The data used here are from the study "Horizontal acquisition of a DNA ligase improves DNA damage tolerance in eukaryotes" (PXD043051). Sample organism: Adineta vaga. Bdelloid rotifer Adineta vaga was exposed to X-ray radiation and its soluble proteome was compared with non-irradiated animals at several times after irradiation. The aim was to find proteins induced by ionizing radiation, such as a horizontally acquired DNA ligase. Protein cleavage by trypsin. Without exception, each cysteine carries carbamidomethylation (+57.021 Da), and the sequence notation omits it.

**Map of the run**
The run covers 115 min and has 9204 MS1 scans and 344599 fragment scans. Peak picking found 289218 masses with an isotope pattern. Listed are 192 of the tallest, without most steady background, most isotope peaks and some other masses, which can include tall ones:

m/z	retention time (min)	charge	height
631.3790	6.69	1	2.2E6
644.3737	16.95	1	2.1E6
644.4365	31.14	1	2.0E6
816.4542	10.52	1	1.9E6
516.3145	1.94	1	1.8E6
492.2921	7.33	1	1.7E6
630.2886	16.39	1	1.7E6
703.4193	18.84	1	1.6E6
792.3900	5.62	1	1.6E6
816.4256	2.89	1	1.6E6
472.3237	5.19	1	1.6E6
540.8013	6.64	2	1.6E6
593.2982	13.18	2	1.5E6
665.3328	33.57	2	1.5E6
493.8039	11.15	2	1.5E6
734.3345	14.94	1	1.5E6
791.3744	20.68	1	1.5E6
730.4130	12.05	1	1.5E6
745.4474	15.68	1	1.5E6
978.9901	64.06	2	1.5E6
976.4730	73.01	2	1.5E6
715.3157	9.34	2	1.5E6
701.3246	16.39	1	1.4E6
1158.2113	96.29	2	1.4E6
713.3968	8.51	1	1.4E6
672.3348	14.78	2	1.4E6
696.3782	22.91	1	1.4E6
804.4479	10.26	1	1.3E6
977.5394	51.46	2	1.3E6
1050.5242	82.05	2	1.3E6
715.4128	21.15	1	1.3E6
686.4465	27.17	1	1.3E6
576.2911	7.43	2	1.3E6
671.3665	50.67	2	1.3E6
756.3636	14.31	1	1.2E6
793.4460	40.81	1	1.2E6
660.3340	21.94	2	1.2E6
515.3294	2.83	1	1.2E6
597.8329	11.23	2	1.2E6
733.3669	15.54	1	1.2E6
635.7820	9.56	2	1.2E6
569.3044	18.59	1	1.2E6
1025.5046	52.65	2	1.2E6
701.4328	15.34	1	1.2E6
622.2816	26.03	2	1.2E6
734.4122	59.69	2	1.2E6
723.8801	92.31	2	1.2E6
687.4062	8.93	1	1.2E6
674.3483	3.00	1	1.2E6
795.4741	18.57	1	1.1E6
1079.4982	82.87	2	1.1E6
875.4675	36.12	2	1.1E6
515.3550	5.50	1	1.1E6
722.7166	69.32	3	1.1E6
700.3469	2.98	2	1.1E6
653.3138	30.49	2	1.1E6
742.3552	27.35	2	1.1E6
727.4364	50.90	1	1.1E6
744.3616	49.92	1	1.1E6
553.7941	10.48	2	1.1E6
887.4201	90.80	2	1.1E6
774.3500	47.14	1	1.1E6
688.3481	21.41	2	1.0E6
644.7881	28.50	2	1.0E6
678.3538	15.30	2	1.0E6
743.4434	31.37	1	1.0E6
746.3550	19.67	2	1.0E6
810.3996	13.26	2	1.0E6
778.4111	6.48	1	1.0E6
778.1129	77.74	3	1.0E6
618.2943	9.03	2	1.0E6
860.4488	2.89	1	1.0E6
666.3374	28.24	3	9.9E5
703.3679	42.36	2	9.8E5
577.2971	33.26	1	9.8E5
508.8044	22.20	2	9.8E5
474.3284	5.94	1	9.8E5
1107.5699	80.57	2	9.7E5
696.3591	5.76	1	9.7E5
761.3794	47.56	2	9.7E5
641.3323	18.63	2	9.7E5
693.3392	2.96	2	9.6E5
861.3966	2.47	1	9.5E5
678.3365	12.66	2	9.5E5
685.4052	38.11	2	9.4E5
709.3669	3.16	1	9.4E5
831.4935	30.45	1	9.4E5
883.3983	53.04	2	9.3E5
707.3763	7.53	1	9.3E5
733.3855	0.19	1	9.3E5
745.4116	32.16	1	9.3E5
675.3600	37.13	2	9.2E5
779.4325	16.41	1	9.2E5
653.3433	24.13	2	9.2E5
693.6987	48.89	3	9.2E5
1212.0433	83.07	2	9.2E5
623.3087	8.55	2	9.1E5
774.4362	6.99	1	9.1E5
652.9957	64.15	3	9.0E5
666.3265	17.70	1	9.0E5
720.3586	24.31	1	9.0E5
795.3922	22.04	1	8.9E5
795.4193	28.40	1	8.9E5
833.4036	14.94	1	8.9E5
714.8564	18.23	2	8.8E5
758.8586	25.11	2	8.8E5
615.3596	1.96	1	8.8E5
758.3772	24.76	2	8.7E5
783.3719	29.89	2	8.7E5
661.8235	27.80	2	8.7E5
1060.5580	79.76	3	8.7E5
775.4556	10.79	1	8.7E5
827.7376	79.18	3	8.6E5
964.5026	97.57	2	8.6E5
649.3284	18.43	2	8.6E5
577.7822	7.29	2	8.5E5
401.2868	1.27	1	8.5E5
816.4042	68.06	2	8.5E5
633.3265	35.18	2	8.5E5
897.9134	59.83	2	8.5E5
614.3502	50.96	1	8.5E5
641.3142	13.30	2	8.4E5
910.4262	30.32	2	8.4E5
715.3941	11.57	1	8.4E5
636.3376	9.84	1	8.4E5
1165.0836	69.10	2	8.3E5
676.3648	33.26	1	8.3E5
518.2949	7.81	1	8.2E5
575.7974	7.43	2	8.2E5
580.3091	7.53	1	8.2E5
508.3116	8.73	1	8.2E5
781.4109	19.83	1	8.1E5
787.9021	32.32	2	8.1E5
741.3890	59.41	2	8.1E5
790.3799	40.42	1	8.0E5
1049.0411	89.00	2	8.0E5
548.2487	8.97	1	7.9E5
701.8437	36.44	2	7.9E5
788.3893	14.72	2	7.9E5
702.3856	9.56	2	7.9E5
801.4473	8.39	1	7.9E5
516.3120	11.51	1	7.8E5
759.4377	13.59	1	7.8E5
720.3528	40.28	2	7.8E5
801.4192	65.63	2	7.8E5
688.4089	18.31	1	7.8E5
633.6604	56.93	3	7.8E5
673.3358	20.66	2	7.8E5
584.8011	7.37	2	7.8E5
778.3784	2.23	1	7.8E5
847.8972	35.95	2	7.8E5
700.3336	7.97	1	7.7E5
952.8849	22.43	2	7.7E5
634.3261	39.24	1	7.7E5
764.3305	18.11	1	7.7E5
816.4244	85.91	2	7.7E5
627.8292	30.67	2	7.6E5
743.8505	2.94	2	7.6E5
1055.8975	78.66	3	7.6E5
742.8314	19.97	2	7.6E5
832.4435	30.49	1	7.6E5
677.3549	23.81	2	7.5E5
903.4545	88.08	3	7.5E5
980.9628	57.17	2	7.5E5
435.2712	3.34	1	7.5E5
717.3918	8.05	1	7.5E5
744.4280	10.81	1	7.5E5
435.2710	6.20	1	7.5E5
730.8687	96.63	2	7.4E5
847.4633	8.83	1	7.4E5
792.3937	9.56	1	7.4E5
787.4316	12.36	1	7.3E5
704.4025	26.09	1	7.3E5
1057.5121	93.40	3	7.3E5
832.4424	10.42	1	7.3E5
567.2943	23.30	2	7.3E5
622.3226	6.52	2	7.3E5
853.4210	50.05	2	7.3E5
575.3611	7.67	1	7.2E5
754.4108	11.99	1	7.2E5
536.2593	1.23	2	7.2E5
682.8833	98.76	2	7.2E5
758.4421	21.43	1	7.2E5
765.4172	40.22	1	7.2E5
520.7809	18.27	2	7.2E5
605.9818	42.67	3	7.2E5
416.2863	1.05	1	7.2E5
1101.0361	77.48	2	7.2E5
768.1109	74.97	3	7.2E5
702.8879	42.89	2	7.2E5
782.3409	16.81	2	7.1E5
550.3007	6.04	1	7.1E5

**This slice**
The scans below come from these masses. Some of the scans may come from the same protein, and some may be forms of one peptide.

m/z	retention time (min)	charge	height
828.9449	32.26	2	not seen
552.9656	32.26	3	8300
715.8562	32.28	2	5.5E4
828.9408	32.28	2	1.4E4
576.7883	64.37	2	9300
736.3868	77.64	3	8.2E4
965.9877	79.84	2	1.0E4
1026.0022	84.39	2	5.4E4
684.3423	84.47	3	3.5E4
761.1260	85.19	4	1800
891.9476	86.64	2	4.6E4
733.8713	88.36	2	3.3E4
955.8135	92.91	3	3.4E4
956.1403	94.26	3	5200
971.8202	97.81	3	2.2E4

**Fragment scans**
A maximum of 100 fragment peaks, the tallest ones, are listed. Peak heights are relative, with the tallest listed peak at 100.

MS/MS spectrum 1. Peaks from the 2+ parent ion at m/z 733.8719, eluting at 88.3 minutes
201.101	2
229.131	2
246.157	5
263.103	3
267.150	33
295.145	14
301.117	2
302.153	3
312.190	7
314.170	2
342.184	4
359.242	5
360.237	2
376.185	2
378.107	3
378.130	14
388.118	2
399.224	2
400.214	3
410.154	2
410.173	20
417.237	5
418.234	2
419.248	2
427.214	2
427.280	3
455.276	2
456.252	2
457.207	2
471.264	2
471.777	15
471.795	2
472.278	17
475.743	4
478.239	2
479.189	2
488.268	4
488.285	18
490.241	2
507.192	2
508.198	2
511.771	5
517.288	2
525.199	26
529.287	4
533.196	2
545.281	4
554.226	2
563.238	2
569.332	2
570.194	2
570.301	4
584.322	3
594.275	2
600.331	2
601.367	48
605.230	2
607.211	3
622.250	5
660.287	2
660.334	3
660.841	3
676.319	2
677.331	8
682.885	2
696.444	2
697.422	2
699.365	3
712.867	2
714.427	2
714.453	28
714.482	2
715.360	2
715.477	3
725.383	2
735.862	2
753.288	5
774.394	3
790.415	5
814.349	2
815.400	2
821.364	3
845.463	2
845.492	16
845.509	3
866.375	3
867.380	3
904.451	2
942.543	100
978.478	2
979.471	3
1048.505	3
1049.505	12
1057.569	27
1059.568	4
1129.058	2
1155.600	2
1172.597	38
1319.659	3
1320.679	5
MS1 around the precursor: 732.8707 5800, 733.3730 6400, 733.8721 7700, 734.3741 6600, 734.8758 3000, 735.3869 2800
Putative peptide: FFDDPMLLELAR (confidence 0.99)
From: 116 kDa U5 small nuclear ribonucleoprotein component (BJG266_LOCUS9322, A0A813PHM5, Adineta steineri)
Fragment annotation: y2+ = 246.157 | y3+ = 359.242 | y4+ = 488.285 | y5+ = 601.367 | y6+ = 714.453 | y7+ = 845.492 | y8+ = 942.543 | y8++ = 471.777 | y9+ = 1057.569 | y9++ = 529.287 | y10+ = 1172.597 | y11+ = 1319.659 | y11++ = 660.334 | b2+ = 295.145 | b3+ = 410.173 | b4+ = 525.199 | b5+ = 622.250 | b6+ = 753.288 | b7+ = 866.375 | b8+ = 979.471 | y2-NH3+ = 229.131 | y6-H2O+ = 696.444 | y6-NH3+ = 697.422 | b4-H2O+ = 507.192 | a2+ = 267.150 | int(FD) = 263.103 | int(ELA) = 314.170 | int(PML) = 342.184 | int(FDD) = 378.130 | y8++ 13C = 472.278 | y11++ 13C = 660.841 | b7+ 13C = 867.380

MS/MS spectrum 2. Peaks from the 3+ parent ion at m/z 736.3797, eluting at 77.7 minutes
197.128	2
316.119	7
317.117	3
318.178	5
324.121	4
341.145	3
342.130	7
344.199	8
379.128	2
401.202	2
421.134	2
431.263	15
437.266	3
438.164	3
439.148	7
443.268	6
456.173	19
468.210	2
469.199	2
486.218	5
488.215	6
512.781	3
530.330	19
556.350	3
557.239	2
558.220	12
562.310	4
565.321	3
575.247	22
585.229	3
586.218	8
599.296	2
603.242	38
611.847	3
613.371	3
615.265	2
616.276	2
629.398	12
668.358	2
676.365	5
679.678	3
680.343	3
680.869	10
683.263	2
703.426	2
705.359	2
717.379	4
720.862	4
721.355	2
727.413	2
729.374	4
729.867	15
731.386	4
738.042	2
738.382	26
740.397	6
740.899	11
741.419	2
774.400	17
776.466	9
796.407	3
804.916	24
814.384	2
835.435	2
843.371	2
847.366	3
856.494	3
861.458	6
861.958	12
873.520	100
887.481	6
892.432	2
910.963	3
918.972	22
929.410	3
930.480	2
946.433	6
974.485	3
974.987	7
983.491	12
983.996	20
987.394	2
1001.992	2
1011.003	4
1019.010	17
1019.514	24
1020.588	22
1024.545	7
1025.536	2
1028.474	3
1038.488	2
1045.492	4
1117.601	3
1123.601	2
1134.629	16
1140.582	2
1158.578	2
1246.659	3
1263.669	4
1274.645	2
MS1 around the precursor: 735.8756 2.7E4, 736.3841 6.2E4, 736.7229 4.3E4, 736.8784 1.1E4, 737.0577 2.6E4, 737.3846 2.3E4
Putative peptide: GLAEDIEQEVVHIGWNNKR (confidence 0.99)
From: 116 kDa U5 small nuclear ribonucleoprotein component (BJG266_LOCUS9322, A0A813PHM5, Adineta steineri)
Fragment annotation: y5+ = 717.379 | y6+ = 774.400 | y7+ = 887.481 | y8+ = 1024.545 | y8++ = 512.781 | y9++ = 562.310 | y10++ = 611.847 | y11++ = 676.365 | y12++ = 740.397 | y13++ = 804.916 | y14++ = 861.458 | y15++ = 918.972 | y16++ = 983.491 | y17++ = 1019.010 | y17+++ = 679.678 | b5+ = 486.218 | y12-H2O++ = 731.386 | y13-NH3++ = 796.407 | y16-H2O++ = 974.485 | y16-NH3++ = 974.987 | b5-H2O+ = 468.210 | y14++ 13C = 861.958 | y16++ 13C = 983.996 | y17++ 13C = 1019.514

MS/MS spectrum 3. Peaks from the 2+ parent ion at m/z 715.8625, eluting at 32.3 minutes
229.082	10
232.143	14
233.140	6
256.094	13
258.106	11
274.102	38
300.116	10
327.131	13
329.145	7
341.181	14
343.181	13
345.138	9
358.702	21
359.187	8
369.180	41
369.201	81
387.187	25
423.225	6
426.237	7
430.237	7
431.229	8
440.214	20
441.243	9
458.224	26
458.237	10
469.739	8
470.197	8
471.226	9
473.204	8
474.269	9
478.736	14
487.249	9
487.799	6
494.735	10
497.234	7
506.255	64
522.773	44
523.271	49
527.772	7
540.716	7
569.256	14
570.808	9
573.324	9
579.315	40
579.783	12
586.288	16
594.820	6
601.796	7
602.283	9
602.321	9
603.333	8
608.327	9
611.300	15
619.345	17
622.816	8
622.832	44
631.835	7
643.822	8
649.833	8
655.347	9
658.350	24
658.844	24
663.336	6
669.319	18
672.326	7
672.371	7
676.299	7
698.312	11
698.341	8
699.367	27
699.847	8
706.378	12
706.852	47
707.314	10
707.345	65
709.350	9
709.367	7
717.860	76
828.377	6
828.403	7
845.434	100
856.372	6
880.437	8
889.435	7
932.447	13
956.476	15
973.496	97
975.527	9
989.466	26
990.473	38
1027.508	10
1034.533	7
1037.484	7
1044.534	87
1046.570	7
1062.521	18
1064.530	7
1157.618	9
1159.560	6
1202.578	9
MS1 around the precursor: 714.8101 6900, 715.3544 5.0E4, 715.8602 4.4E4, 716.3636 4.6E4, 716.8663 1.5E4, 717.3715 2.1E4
Putative peptide: DASIAQEPIHHGR (confidence 0.99)
From: 116 kDa U5 small nuclear ribonucleoprotein component (BJG266_LOCUS9322, A0A813PHM5, Adineta steineri)
Fragment annotation: y2+ = 232.143 | y3+ = 369.201 | y4+ = 506.255 | y5+ = 619.345 | y6++ = 358.702 | y7+ = 845.434 | y7++ = 423.225 | y8+ = 973.496 | y8++ = 487.249 | y9+ = 1044.534 | y9++ = 522.773 | y10+ = 1157.618 | y10++ = 579.315 | y11++ = 622.832 | y12++ = 658.350 | b3+ = 274.102 | b4+ = 387.187 | b5+ = 458.224 | b6+ = 586.288 | b10+ = 1062.521 | y5-NH3+ = 602.321 | y6-NH3+ = 699.367 | y7-NH3+ = 828.403 | y8-NH3+ = 956.476 | y8-NH3++ = 478.736 | y9-NH3+ = 1027.508 | y10-NH3++ = 570.808 | y12-NH3++ = 649.833 | b3-H2O+ = 256.094 | b4-H2O+ = 369.180 | b5-H2O+ = 440.214 | b6-NH3+ = 569.256 | b7-NH3+ = 698.312 | a10+ = 1034.533 | p-H2O++ = 706.852 | p-NH3++ = 707.345 | int(AQE) = 329.145 | y9++ 13C = 523.271

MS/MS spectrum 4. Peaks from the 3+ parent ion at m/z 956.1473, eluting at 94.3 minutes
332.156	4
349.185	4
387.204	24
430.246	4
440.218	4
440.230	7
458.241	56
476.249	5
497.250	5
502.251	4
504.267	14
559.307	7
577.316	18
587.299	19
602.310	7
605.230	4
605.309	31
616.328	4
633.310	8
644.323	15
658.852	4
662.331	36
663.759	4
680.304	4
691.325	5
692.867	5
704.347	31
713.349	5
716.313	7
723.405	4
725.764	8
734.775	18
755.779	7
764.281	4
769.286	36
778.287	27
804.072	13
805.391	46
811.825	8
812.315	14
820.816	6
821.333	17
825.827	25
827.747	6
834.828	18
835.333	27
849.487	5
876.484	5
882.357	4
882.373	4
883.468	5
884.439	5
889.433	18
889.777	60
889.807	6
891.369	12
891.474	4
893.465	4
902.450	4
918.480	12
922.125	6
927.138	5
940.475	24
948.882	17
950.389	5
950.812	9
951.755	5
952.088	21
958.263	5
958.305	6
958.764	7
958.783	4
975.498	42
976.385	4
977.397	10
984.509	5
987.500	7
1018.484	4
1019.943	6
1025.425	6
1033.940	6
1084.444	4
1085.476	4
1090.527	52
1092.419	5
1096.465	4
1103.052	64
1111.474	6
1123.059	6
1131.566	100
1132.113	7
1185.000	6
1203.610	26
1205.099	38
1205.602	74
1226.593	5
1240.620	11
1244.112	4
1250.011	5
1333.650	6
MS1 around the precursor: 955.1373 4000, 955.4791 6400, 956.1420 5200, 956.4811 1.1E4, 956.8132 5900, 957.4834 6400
Putative peptide: SIWAFGPDIN[Deamidated]GPNILLDDTLSHEVNK (confidence 0.55); or SIWAFGPDINGPN[Deamidated]ILLDDTLSHEVNK (confidence 0.25); or SIWAFGPDINGPNILLDDTLSHEVN[Deamidated]K (confidence 0.05)
The site of the modification is ambiguous.
From: 116 kDa U5 small nuclear ribonucleoprotein component (BJG266_LOCUS9322, A0A813PHM5, Adineta steineri)
Fragment annotation for the leading candidate: y17++ = 940.475 | y20++ = 1103.052 | y21++ = 1131.566 | y22++ = 1205.099 | y23++ = 1240.620 | y24++ = 1333.650 | y25+++ = 927.138 | b3+ = 387.204 | b4+ = 458.241 | b5+ = 605.309 | b6+ = 662.331 | b9+ = 987.500 | y21-NH3++ = 1123.059 | b4-H2O+ = 440.230 | b5-H2O+ = 587.299 | b6-H2O+ = 644.323 | a4+ = 430.246 | a5+ = 577.316 | y22++ 13C = 1205.602

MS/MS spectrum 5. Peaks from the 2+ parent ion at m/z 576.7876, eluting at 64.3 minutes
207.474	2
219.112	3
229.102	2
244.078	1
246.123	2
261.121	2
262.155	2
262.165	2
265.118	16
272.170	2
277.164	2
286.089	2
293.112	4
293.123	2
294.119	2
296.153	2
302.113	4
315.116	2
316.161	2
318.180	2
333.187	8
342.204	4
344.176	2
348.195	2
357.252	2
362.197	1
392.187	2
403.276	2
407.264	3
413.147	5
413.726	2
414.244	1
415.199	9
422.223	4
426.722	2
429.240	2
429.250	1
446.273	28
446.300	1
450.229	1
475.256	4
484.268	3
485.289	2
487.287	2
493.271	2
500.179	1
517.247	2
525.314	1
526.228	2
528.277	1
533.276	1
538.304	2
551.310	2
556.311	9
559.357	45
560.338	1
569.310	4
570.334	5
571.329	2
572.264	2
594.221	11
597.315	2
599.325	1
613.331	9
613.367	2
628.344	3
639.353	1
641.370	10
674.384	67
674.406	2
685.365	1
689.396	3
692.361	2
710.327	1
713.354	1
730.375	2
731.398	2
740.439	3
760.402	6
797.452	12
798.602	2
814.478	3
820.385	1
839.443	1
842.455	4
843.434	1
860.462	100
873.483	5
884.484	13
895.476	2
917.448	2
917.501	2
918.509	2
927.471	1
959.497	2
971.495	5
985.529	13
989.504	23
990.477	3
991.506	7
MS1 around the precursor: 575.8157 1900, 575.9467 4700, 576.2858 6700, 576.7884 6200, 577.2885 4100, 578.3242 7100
Putative peptide: YEWDILASR (confidence 0.99)
From: 116 kDa U5 small nuclear ribonucleoprotein component (BJG266_LOCUS9322, A0A813PHM5, Adineta steineri)
Fragment annotation: y2+ = 262.155 | y3+ = 333.187 | y4+ = 446.273 | y5+ = 559.357 | y6+ = 674.384 | y7+ = 860.462 | y8+ = 989.504 | b2+ = 293.112 | b4+ = 594.221 | b6+ = 820.385 | y3-NH3+ = 316.161 | y4-NH3+ = 429.250 | y7-H2O+ = 842.455 | y7-NH3+ = 843.434 | y7-NH3++ = 422.223 | y8-H2O+ = 971.495 | a2+ = 265.118 | int(WD) = 302.113 | int(DIL) = 342.204 | int(WDI) = 415.199

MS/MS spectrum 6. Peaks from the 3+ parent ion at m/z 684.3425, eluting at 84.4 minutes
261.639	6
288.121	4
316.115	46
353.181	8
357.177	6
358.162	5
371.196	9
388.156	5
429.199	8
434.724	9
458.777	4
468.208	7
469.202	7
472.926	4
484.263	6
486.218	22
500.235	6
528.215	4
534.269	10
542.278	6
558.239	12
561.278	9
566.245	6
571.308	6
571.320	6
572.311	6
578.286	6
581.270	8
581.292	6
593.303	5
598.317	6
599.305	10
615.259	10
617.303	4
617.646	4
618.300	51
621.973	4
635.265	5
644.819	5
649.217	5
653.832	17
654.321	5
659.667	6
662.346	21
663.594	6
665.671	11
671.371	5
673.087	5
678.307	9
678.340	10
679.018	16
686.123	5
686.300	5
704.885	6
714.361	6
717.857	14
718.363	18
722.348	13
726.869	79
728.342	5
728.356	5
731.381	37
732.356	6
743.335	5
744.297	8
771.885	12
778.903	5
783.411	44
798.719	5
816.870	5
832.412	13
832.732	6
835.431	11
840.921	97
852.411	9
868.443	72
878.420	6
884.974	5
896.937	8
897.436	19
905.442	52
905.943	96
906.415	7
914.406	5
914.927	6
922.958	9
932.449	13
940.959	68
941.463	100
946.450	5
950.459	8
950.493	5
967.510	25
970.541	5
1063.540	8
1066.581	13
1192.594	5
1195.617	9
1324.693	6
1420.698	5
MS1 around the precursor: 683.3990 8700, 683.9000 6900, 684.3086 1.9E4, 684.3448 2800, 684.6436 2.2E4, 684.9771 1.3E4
Relative to scan 2, this peptide measures about 156.11 Da lighter. The peaks in common include that scan's b5+. Shifted by that mass, divided by the ion's charge: scan 2's y5+ to 561.278 (y4+ here), y6+ to 618.300 (y5+ here), y7+ to 731.381 (y6+ here), y8+ to 868.443 (y7+ here), y8++ to 434.724 (y7++ here).
Putative peptide: GLAEDIEQEVVHIGWNNK (confidence 0.99)
From: 116 kDa U5 small nuclear ribonucleoprotein component (BJG266_LOCUS9322, A0A813PHM5, Adineta steineri)
Fragment annotation: y4+ = 561.278 | y5+ = 618.300 | y6+ = 731.381 | y7+ = 868.443 | y7++ = 434.724 | y8+ = 967.510 | y8++ = 484.263 | y9+ = 1066.581 | y10+ = 1195.617 | y10++ = 598.317 | y11++ = 662.346 | y12++ = 726.869 | y13++ = 783.411 | y14++ = 840.921 | y15++ = 905.442 | y16++ = 940.959 | b4+ = 371.196 | b5+ = 486.218 | b6+ = 599.305 | b7+ = 728.342 | y6-NH3+ = 714.361 | y8-NH3+ = 950.493 | y11-NH3++ = 653.832 | y12-H2O++ = 717.857 | y12-NH3++ = 718.363 | y14-NH3++ = 832.412 | y15-NH3++ = 896.937 | y16-NH3++ = 932.449 | b4-H2O+ = 353.181 | b5-H2O+ = 468.208 | b6-H2O+ = 581.292 | a6+ = 571.308 | p-H2O+++ = 678.340 | int(AED) = 316.115 | int(QEV) = 357.177 | int(EDI) = 358.162 | int(LAED) = 429.199 | int(IEQE) = 500.235 | y15++ 13C = 905.943 | y16++ 13C = 941.463

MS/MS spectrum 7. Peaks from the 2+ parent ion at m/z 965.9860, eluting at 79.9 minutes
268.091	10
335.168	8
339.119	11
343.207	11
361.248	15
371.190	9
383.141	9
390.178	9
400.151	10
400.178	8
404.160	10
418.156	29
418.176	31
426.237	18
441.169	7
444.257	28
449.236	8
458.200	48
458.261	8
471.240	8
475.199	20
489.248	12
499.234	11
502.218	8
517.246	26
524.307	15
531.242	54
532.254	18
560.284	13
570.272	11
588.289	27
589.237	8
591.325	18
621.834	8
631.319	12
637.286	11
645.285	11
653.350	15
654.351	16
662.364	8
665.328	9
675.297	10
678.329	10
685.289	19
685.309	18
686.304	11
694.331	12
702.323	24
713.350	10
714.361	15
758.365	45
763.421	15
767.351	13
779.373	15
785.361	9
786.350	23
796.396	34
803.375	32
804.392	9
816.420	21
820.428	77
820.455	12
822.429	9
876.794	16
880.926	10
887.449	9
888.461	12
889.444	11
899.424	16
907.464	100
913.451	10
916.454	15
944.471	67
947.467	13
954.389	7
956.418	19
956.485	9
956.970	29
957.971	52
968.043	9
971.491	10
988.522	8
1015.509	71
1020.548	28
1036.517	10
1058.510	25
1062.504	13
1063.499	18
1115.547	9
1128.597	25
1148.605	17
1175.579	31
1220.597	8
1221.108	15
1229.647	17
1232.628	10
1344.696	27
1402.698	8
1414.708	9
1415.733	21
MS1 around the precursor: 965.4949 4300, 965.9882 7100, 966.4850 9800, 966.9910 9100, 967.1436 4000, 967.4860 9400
Putative peptide: IGSCVANTLAGAYEYLTK (confidence 0.99)
From: a variant or close relative of Peptidase C1A papain C-terminal domain-containing protein (XAT740_LOCUS23607, A0A814WAF0, Adineta ricciae)
Fragment annotation: y3+ = 361.248 | y4+ = 524.307 | y5+ = 653.350 | y6+ = 816.420 | y7+ = 887.449 | y8+ = 944.471 | y9+ = 1015.509 | y10+ = 1128.597 | y11+ = 1229.647 | y13+ = 1414.708 | y16++ = 880.926 | b4+ = 418.176 | b5+ = 517.246 | b6+ = 588.289 | b7+ = 702.323 | b8+ = 803.375 | b9+ = 916.454 | b12+ = 1115.547 | b5-H2O+ = 499.234 | b6-H2O+ = 570.272 | b7-NH3+ = 685.289 | b8-H2O+ = 785.361 | b8-NH3+ = 786.350 | b9-NH3+ = 899.424 | a4+ = 390.178 | a5+ = 489.248 | a6+ = 560.284 | a9+ = 888.461 | p-H2O++ = 956.970 | int(GSCV) = 404.160
Probable co-eluting peptide: NQNTPQLCPYGLYAEQLSGTAFTAPR, charge 3, m/z 966.47; its peaks: y3+ = 343.207 | y4+ = 444.257 | b4+ = 458.200 | y5+ = 591.325 | y6+ = 662.364 | b7+ = 796.396 | y8+ = 820.428 | y9+ = 907.464 | y10+ = 1020.548 | y11+ = 1148.605

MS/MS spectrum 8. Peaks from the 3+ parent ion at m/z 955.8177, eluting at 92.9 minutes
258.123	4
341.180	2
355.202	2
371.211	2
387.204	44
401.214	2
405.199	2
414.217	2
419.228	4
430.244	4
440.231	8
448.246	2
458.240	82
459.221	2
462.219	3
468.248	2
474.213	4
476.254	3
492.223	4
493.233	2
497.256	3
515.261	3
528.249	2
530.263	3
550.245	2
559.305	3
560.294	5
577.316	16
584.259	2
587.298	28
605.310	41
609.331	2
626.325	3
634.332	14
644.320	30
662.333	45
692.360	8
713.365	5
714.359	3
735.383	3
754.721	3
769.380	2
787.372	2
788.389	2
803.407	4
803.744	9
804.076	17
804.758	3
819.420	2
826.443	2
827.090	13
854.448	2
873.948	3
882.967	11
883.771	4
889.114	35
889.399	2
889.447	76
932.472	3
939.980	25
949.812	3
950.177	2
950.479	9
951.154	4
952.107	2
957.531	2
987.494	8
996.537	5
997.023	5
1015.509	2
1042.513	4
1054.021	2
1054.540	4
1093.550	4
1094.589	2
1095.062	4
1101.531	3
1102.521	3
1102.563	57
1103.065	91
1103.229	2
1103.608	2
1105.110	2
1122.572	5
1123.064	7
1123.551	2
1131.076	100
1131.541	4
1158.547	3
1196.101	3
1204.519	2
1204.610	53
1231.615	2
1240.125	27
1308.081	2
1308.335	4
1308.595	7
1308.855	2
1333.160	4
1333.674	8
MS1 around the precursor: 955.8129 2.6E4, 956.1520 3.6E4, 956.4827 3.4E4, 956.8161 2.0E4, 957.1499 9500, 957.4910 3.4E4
Putative peptide: SIWAFGPDINGPNILLDDTLSHEVNK (confidence 0.99)
From: 116 kDa U5 small nuclear ribonucleoprotein component (BJG266_LOCUS9322, A0A813PHM5, Adineta steineri)
Fragment annotation: y5+ = 626.325 | y6+ = 713.365 | y7+ = 826.443 | y9+ = 1042.513 | y12++ = 692.360 | y15++ = 854.448 | y16++ = 882.967 | y17++ = 939.980 | y18++ = 996.537 | y19++ = 1054.021 | y20++ = 1102.563 | y21++ = 1131.076 | y22++ = 1204.610 | y23++ = 1240.125 | y23+++ = 827.090 | y24++ = 1333.160 | y24+++ = 889.114 | b3+ = 387.204 | b4+ = 458.240 | b5+ = 605.310 | b6+ = 662.333 | b9+ = 987.494 | b10+ = 1101.531 | b11+ = 1158.547 | y16-H2O++ = 873.948 | y20-H2O++ = 1093.550 | y21-NH3++ = 1122.572 | y22-NH3++ = 1196.101 | y23-NH3++ = 1231.615 | b4-H2O+ = 440.231 | b5-H2O+ = 587.298 | b6-H2O+ = 644.320 | a4+ = 430.244 | a5+ = 577.316 | a6+ = 634.332 | p-H2O+++ = 949.812 | int(WA) = 258.123 | int(IWA) = 371.211 | y24+++ 13C = 889.447 | y20++ 13C = 1103.065 | y21-NH3++ 13C = 1123.064

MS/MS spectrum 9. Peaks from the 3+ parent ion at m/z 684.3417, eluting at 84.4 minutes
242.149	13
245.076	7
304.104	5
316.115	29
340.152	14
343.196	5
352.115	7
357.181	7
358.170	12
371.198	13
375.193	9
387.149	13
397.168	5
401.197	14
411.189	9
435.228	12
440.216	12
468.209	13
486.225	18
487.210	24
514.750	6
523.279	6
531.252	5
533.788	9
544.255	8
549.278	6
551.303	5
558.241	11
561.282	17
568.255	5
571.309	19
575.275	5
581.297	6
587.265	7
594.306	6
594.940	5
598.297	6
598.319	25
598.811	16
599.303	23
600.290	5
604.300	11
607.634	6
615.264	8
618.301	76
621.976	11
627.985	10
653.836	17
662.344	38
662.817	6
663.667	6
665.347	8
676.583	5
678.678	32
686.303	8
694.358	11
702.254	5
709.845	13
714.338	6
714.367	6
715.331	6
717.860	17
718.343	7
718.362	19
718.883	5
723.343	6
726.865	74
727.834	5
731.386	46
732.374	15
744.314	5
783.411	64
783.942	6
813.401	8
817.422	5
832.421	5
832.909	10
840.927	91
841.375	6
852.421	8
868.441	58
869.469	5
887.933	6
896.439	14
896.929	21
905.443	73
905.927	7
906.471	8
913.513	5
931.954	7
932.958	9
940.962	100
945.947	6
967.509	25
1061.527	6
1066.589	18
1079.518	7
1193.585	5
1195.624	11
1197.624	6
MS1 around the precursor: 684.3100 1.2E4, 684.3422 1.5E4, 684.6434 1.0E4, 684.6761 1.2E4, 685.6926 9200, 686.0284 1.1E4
Same precursor as scan 6 and at about the same time. The peaks in common include that scan's y10+, y10++, y11++, y12++, y13++, y14++, y15++ and y16++.
Putative peptide: GLAEDIEQEVVHIGWNNK (confidence 0.99)
From: 116 kDa U5 small nuclear ribonucleoprotein component (BJG266_LOCUS9322, A0A813PHM5, Adineta steineri)
Fragment annotation: y3+ = 375.193 | y4+ = 561.282 | y5+ = 618.301 | y6+ = 731.386 | y7+ = 868.441 | y8+ = 967.509 | y9+ = 1066.589 | y9++ = 533.788 | y10+ = 1195.624 | y10++ = 598.319 | y11++ = 662.344 | y12++ = 726.865 | y13++ = 783.411 | y14++ = 840.927 | y15++ = 905.443 | y16++ = 940.962 | b3+ = 242.149 | b4+ = 371.198 | b5+ = 486.225 | b6+ = 599.303 | y3-NH3+ = 358.170 | y4-NH3+ = 544.255 | y6-NH3+ = 714.367 | y11-NH3++ = 653.836 | y12-H2O++ = 717.860 | y12-NH3++ = 718.343 | y14-NH3++ = 832.421 | y15-H2O++ = 896.439 | y15-NH3++ = 896.929 | y16-H2O++ = 931.954 | b5-H2O+ = 468.209 | b6-H2O+ = 581.297 | a4+ = 343.196 | a6+ = 571.309 | p-NH3+++ = 678.678 | int(ED) = 245.076 | int(AED) = 316.115 | int(EQE) = 387.149 | y12-H2O++ 13C = 718.362

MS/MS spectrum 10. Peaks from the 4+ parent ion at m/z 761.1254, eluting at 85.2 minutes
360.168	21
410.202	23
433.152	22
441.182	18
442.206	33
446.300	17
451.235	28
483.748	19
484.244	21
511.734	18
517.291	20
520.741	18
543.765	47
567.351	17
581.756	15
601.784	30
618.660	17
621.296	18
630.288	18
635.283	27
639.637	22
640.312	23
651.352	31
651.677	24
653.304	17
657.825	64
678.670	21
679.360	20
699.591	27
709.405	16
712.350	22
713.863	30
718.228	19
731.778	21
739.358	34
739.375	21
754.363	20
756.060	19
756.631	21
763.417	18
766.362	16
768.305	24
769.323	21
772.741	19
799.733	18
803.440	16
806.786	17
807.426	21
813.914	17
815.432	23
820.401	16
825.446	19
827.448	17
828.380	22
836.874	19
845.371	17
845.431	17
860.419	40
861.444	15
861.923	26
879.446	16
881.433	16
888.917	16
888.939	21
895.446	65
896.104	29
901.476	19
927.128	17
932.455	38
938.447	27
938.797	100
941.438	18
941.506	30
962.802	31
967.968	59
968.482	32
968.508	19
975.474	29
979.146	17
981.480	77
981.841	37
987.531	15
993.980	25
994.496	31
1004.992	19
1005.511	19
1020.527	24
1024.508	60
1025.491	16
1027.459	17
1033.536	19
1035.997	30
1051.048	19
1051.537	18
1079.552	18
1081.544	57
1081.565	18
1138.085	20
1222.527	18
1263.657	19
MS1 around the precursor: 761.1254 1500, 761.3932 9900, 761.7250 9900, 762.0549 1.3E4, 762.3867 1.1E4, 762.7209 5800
Putative peptide: VEESGEHIILGTGELYLDCVMHDLRR (confidence 0.90)
From: 116 kDa U5 small nuclear ribonucleoprotein component (BJG266_LOCUS9322, A0A813PHM5, Adineta steineri)
Fragment annotation: y8++ = 543.765 | y10++ = 657.825 | y11++ = 739.358 | y13++ = 860.419 | y14++ = 888.939 | y16++ = 967.968 | y17++ = 1024.508 | y23+++ = 895.446 | y24+++ = 938.447 | y25+++ = 981.480 | b7+ = 768.305 | b9+ = 994.496 | b22+++ = 828.380 | y5-NH3+ = 679.360 | p-H2O++++ = 756.631

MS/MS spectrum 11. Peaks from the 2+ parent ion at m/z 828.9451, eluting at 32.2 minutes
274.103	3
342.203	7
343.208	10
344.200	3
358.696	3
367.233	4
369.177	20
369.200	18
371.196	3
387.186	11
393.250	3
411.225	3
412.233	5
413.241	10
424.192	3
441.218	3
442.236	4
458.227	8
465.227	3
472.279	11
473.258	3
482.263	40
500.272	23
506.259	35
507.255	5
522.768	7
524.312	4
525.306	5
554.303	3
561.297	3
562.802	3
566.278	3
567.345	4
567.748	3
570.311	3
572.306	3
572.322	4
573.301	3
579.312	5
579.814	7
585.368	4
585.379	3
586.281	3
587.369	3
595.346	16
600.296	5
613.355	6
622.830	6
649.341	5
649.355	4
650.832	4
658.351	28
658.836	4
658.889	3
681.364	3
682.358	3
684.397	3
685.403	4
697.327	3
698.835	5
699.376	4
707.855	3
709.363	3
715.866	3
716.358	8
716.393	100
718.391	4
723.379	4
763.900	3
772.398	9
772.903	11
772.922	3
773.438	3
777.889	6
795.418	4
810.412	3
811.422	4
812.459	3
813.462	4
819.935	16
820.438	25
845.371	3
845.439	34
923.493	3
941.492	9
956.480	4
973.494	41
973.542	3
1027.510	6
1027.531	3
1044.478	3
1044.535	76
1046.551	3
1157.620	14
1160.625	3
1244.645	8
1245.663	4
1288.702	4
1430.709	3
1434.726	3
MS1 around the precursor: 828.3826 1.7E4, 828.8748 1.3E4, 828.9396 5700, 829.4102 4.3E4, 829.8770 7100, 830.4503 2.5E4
Compared with scan 3, this peptide measures about 226.17 Da heavier. The peaks in common include that scan's y7+, y8+, y9+, y9++, y10+, y10++, y11++ and y12++. Shifted by that mass: scan 3's b3+ to 500.272 (b5+ here), b4+ to 613.355 (b6+ here), b5+ to 684.397 (b7+ here), b6+ to 812.459 (b8+ here), b10+ to 1288.702 (b12+ here).
Putative peptide: ILDASIAQEPIHHGR (confidence 0.99)
From: 116 kDa U5 small nuclear ribonucleoprotein component (BJG266_LOCUS9322, A0A813PHM5, Adineta steineri)
Fragment annotation: y3+ = 369.200 | y4+ = 506.259 | y6+ = 716.393 | y7+ = 845.439 | y8+ = 973.494 | y9+ = 1044.535 | y9++ = 522.768 | y10+ = 1157.620 | y10++ = 579.312 | y11+ = 1244.645 | y11++ = 622.830 | y12++ = 658.351 | y13+ = 1430.709 | y13++ = 715.866 | y14++ = 772.398 | b3+ = 342.203 | b4+ = 413.241 | b5+ = 500.272 | b6+ = 613.355 | b7+ = 684.397 | b8+ = 812.459 | b9+ = 941.492 | b12+ = 1288.702 | y6-NH3+ = 699.376 | y8-NH3+ = 956.480 | y9-NH3+ = 1027.510 | y10-H2O++ = 570.311 | y12-H2O++ = 649.341 | y14-NH3++ = 763.900 | b5-H2O+ = 482.263 | b6-H2O+ = 595.346 | b8-NH3+ = 795.418 | b9-H2O+ = 923.493 | a5+ = 472.279 | p-H2O++ = 819.935 | p-NH3++ = 820.438 | int(DAS) = 274.103 | int(LDAS) = 387.186 | y14++ 13C = 772.903

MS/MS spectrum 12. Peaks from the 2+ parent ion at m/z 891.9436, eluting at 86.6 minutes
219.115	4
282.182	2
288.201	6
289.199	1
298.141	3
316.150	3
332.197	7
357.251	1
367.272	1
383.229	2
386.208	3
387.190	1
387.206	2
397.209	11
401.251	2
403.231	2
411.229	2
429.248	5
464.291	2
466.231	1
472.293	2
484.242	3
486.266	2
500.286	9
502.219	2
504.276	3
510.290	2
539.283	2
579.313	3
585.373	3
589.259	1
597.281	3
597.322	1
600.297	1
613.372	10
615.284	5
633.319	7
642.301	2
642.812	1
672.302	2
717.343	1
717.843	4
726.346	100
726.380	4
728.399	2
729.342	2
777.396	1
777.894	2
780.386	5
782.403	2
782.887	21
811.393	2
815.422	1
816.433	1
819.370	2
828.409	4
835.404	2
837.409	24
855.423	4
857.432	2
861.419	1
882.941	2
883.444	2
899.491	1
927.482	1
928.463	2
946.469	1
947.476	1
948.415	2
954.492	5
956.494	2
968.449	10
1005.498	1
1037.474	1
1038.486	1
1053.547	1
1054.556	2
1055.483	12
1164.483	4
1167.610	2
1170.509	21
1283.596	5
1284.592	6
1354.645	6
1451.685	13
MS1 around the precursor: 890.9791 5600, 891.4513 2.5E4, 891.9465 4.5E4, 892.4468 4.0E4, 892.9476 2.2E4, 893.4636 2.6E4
Putative peptide: AFIPAIDSMGFETDLR (confidence 0.99)
From: 116 kDa U5 small nuclear ribonucleoprotein component (BJG266_LOCUS9322, A0A813PHM5, Adineta steineri)
Fragment annotation: y2+ = 288.201 | y3+ = 403.231 | y4+ = 504.276 | y5+ = 633.319 | y6+ = 780.386 | y7+ = 837.409 | y8+ = 968.449 | y9+ = 1055.483 | y10+ = 1170.509 | y11+ = 1283.596 | y11++ = 642.301 | y13+ = 1451.685 | y13++ = 726.346 | y14++ = 782.887 | b2+ = 219.115 | b3+ = 332.197 | b4+ = 429.248 | b5+ = 500.286 | b6+ = 613.372 | b7+ = 728.399 | b8+ = 815.422 | b9+ = 946.469 | y3-NH3+ = 386.208 | y4-H2O+ = 486.266 | y9-H2O+ = 1037.474 | y13-H2O++ = 717.343 | b9-H2O+ = 928.463 | a4+ = 401.251 | a5+ = 472.293 | a6+ = 585.373 | p-H2O++ = 882.941 | int(IPA) = 282.182 | int(IDS-H2O) = 298.141 | int(IDS) = 316.150 | int(AIDS) = 387.190 | int(PAID) = 397.209 | int(PAIDS) = 484.242 | int(PAIDSM) = 615.284 | p-H2O++ 13C = 883.444 | y9-H2O+ 13C = 1038.486 | y11+ 13C = 1284.592

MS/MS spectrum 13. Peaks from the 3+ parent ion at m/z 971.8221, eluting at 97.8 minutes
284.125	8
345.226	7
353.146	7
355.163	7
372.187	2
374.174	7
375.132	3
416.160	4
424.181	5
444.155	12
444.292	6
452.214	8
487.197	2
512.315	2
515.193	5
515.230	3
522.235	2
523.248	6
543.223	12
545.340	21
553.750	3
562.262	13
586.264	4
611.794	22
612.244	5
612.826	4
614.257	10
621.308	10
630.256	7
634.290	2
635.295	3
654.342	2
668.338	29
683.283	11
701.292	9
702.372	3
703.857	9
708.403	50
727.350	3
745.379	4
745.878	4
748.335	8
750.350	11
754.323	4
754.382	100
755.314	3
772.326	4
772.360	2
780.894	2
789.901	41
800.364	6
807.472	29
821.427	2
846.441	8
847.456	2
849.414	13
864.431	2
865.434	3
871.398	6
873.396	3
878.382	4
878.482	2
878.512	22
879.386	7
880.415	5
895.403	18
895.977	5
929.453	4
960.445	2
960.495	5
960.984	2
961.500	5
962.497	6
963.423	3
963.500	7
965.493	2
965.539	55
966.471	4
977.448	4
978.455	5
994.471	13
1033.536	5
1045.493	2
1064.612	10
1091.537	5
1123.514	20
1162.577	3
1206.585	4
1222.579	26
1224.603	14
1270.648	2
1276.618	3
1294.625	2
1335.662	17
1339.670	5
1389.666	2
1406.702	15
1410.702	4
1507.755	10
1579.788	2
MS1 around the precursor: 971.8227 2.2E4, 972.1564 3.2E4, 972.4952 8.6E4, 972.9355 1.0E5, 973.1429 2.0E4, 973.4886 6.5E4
Putative peptide: LMEPYNFVEVIAPADCVSAVYTVLGR (confidence 0.99)
From: 116 kDa U5 small nuclear ribonucleoprotein component (BJG266_LOCUS9322, A0A813PHM5, Adineta steineri)
Fragment annotation: y3+ = 345.226 | y4+ = 444.292 | y5+ = 545.340 | y6+ = 708.403 | y7+ = 807.472 | y8+ = 878.512 | y9+ = 965.539 | y10+ = 1064.612 | y11++ = 612.826 | y12+ = 1339.670 | y13+ = 1410.702 | y14+ = 1507.755 | y14++ = 754.382 | y15++ = 789.901 | y16++ = 846.441 | y17++ = 895.977 | y18++ = 960.495 | y23++ = 1270.648 | b3+ = 374.174 | b5+ = 634.290 | b6+ = 748.335 | b7+ = 895.403 | b8+ = 994.471 | b9+ = 1123.514 | b10+ = 1222.579 | b11+ = 1335.662 | b12+ = 1406.702 | y14-H2O++ = 745.379 | y15-H2O++ = 780.894 | b7-NH3+ = 878.382 | b8-NH3+ = 977.448 | b12-NH3+ = 1389.666 | a8+ = 966.471 | int(PAD) = 284.125 | int(APAD) = 355.163 | int(DCV) = 375.132 | int(PADC) = 444.155 | int(PYNF) = 522.235 | int(PADCV) = 543.223 | int(PADCVS) = 630.256 | int(PYNFVE) = 750.350 | y14-H2O++ 13C = 745.878

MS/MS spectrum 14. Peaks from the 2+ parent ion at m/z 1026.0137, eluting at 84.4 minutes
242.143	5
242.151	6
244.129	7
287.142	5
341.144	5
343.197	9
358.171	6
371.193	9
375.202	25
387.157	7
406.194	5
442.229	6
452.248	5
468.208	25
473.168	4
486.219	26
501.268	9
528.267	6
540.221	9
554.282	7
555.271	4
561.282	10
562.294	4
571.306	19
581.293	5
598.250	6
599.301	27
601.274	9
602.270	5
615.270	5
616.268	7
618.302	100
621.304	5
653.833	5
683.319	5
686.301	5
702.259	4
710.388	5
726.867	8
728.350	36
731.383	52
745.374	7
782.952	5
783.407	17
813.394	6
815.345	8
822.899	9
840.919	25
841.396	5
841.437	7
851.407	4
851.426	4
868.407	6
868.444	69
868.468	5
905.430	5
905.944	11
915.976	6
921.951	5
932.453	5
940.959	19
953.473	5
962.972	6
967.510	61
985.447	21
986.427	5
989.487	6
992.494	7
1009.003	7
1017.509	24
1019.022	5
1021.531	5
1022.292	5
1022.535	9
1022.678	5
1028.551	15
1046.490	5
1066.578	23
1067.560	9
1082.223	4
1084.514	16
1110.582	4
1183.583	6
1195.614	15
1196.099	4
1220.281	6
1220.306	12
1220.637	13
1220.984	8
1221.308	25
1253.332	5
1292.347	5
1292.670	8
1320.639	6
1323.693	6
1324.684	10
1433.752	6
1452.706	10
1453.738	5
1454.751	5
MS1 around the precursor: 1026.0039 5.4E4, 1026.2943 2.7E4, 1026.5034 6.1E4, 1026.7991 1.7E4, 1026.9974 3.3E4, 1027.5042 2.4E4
The same neutral mass as scan 6, at another charge and at about the same time. Shared peaks include that scan's y8+, y9+, y10+, y12++, y13++, y14++, y15++ and y16++.
Putative peptide: GLAEDIEQEVVHIGWNNK (confidence 0.99)
From: 116 kDa U5 small nuclear ribonucleoprotein component (BJG266_LOCUS9322, A0A813PHM5, Adineta steineri)
Fragment annotation: y3+ = 375.202 | y4+ = 561.282 | y5+ = 618.302 | y6+ = 731.383 | y7+ = 868.444 | y8+ = 967.510 | y9+ = 1066.578 | y10+ = 1195.614 | y11+ = 1323.693 | y12+ = 1452.706 | y12++ = 726.867 | y13++ = 783.407 | y14++ = 840.919 | y15++ = 905.430 | y16++ = 940.959 | b3+ = 242.151 | b4+ = 371.193 | b5+ = 486.219 | b6+ = 599.301 | b7+ = 728.350 | b9+ = 985.447 | b10+ = 1084.514 | b11+ = 1183.583 | b12+ = 1320.639 | y2-NH3+ = 244.129 | y3-NH3+ = 358.171 | y5-NH3+ = 601.274 | y7-NH3+ = 851.407 | y11-NH3++ = 653.833 | y16-NH3++ = 932.453 | b5-H2O+ = 468.208 | b6-H2O+ = 581.293 | a4+ = 343.197 | a6+ = 571.306 | p-NH3++ = 1017.509

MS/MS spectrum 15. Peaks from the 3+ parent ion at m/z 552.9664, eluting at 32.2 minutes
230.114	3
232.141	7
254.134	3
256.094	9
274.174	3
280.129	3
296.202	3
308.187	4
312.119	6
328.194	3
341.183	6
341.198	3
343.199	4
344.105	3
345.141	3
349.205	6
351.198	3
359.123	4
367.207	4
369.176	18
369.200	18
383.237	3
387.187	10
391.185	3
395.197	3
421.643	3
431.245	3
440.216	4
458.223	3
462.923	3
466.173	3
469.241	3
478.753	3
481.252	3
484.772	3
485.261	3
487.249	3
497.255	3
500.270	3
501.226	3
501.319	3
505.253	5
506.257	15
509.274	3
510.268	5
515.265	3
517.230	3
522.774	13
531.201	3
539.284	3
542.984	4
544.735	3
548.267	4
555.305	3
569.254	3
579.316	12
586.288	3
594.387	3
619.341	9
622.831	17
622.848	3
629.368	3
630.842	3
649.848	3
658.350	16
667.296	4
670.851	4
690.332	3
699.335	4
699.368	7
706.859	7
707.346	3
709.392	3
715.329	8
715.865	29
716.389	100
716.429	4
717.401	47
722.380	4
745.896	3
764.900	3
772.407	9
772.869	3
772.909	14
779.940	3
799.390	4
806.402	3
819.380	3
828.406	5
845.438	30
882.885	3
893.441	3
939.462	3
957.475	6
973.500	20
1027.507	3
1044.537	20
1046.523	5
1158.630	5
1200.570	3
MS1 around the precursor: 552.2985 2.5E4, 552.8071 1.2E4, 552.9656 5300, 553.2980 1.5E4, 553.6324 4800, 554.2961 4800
The same neutral mass as scan 11, in a different charge state and at about the same time. The peaks in common include scan 11's y8+, y9+, y9++, y10++, y11++, y12++, y13++ and y14++.
Putative peptide: ILDASIAQEPIHHGR (confidence 0.99)
From: 116 kDa U5 small nuclear ribonucleoprotein component (BJG266_LOCUS9322, A0A813PHM5, Adineta steineri)
Fragment annotation: y2+ = 232.141 | y3+ = 369.200 | y4+ = 506.257 | y5+ = 619.341 | y6+ = 716.389 | y7+ = 845.438 | y8+ = 973.500 | y8++ = 487.249 | y9+ = 1044.537 | y9++ = 522.774 | y10++ = 579.316 | y11++ = 622.831 | y12++ = 658.350 | y13++ = 715.865 | y14++ = 772.407 | b5+ = 500.270 | y6-NH3+ = 699.368 | y7-NH3+ = 828.406 | y9-NH3+ = 1027.507 | y13-H2O++ = 706.859 | y13-NH3++ = 707.346 | int(ASIA) = 343.199 | int(LDAS) = 387.187 | int(PIHH) = 485.261 | y14++ 13C = 772.909

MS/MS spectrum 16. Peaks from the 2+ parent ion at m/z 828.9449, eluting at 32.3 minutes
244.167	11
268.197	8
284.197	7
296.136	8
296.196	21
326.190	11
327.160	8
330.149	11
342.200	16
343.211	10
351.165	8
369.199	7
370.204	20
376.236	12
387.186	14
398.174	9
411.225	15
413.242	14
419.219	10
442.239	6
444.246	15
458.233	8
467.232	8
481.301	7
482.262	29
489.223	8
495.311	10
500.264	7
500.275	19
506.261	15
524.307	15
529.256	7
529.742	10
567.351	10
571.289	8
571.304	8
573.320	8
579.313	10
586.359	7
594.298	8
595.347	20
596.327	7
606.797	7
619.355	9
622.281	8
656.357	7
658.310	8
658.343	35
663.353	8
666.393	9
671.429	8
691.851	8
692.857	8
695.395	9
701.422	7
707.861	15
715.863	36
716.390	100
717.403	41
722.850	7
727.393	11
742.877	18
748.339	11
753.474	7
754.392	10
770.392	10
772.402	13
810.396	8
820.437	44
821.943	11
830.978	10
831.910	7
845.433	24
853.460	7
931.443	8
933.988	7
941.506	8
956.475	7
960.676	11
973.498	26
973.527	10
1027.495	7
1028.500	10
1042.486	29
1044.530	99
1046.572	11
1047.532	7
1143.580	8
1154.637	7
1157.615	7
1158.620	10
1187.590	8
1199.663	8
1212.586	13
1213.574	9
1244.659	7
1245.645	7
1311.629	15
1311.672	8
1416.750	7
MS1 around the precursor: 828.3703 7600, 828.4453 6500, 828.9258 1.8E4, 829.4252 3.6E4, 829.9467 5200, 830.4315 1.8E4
The same precursor as scan 11 and at about the same time. The peaks in common include scan 11's y8+, y9+, y10+, y10++, y11+, y12++, y13++ and y14++.
Putative peptide: ILDASIAQEPIHHGR (confidence 0.99)
From: 116 kDa U5 small nuclear ribonucleoprotein component (BJG266_LOCUS9322, A0A813PHM5, Adineta steineri)
Fragment annotation: y3+ = 369.199 | y4+ = 506.261 | y6+ = 716.390 | y7+ = 845.433 | y8+ = 973.498 | y9+ = 1044.530 | y10+ = 1157.615 | y10++ = 579.313 | y11+ = 1244.659 | y12++ = 658.343 | y13++ = 715.863 | y14++ = 772.402 | b3+ = 342.200 | b4+ = 413.242 | b5+ = 500.275 | b9+ = 941.506 | y4-NH3+ = 489.223 | y8-NH3+ = 956.475 | y9-NH3+ = 1027.495 | b5-H2O+ = 482.262 | b6-H2O+ = 595.347 | b7-H2O+ = 666.393 | p-NH3++ = 820.437 | int(LDAS) = 387.186 | y10+ 13C = 1158.620

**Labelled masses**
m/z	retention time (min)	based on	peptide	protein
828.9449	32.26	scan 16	ILDASIAQEPIHHGR	116 kDa U5 small nuclear ribonucleoprotein component (A0A813PHM5)
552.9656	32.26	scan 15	ILDASIAQEPIHHGR	116 kDa U5 small nuclear ribonucleoprotein component (A0A813PHM5)
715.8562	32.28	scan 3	DASIAQEPIHHGR	116 kDa U5 small nuclear ribonucleoprotein component (A0A813PHM5)
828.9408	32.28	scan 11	ILDASIAQEPIHHGR	116 kDa U5 small nuclear ribonucleoprotein component (A0A813PHM5)
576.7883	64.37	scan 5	YEWDILASR	116 kDa U5 small nuclear ribonucleoprotein component (A0A813PHM5)
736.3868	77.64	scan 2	GLAEDIEQEVVHIGWNNKR	116 kDa U5 small nuclear ribonucleoprotein component (A0A813PHM5)
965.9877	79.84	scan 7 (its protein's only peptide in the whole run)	IGSCVANTLAGAYEYLTK	a variant or close relative of Peptidase C1A papain C-terminal domain-containing protein (A0A814WAF0) (rests on one peptide)
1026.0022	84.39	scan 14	GLAEDIEQEVVHIGWNNK	116 kDa U5 small nuclear ribonucleoprotein component (A0A813PHM5)
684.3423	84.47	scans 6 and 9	GLAEDIEQEVVHIGWNNK	116 kDa U5 small nuclear ribonucleoprotein component (A0A813PHM5)
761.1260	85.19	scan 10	VEESGEHIILGTGELYLDCVMHDLRR	116 kDa U5 small nuclear ribonucleoprotein component (A0A813PHM5)
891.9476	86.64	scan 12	AFIPAIDSMGFETDLR	116 kDa U5 small nuclear ribonucleoprotein component (A0A813PHM5)
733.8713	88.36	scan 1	FFDDPMLLELAR	116 kDa U5 small nuclear ribonucleoprotein component (A0A813PHM5)
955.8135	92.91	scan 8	SIWAFGPDINGPNILLDDTLSHEVNK	116 kDa U5 small nuclear ribonucleoprotein component (A0A813PHM5)
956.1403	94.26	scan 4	SIWAFGPDIN[Deamidated]GPNILLDDTLSHEVNK (site uncertain)	116 kDa U5 small nuclear ribonucleoprotein component (A0A813PHM5)
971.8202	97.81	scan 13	LMEPYNFVEVIAPADCVSAVYTVLGR	116 kDa U5 small nuclear ribonucleoprotein component (A0A813PHM5)

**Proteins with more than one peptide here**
- Scans 1, 2, 3, 4, 5, 6, 8, 9, 10, 11, 12, 13, 14, 15 and 16: 10 peptides of 116 kDa U5 small nuclear ribonucleoprotein component (BJG266_LOCUS9322, A0A813PHM5, Adineta steineri). These scans cover residues 646-671, 720-738, 747-781, 818-832, 854-879, 900-915 and 979-990 of its 999 residues.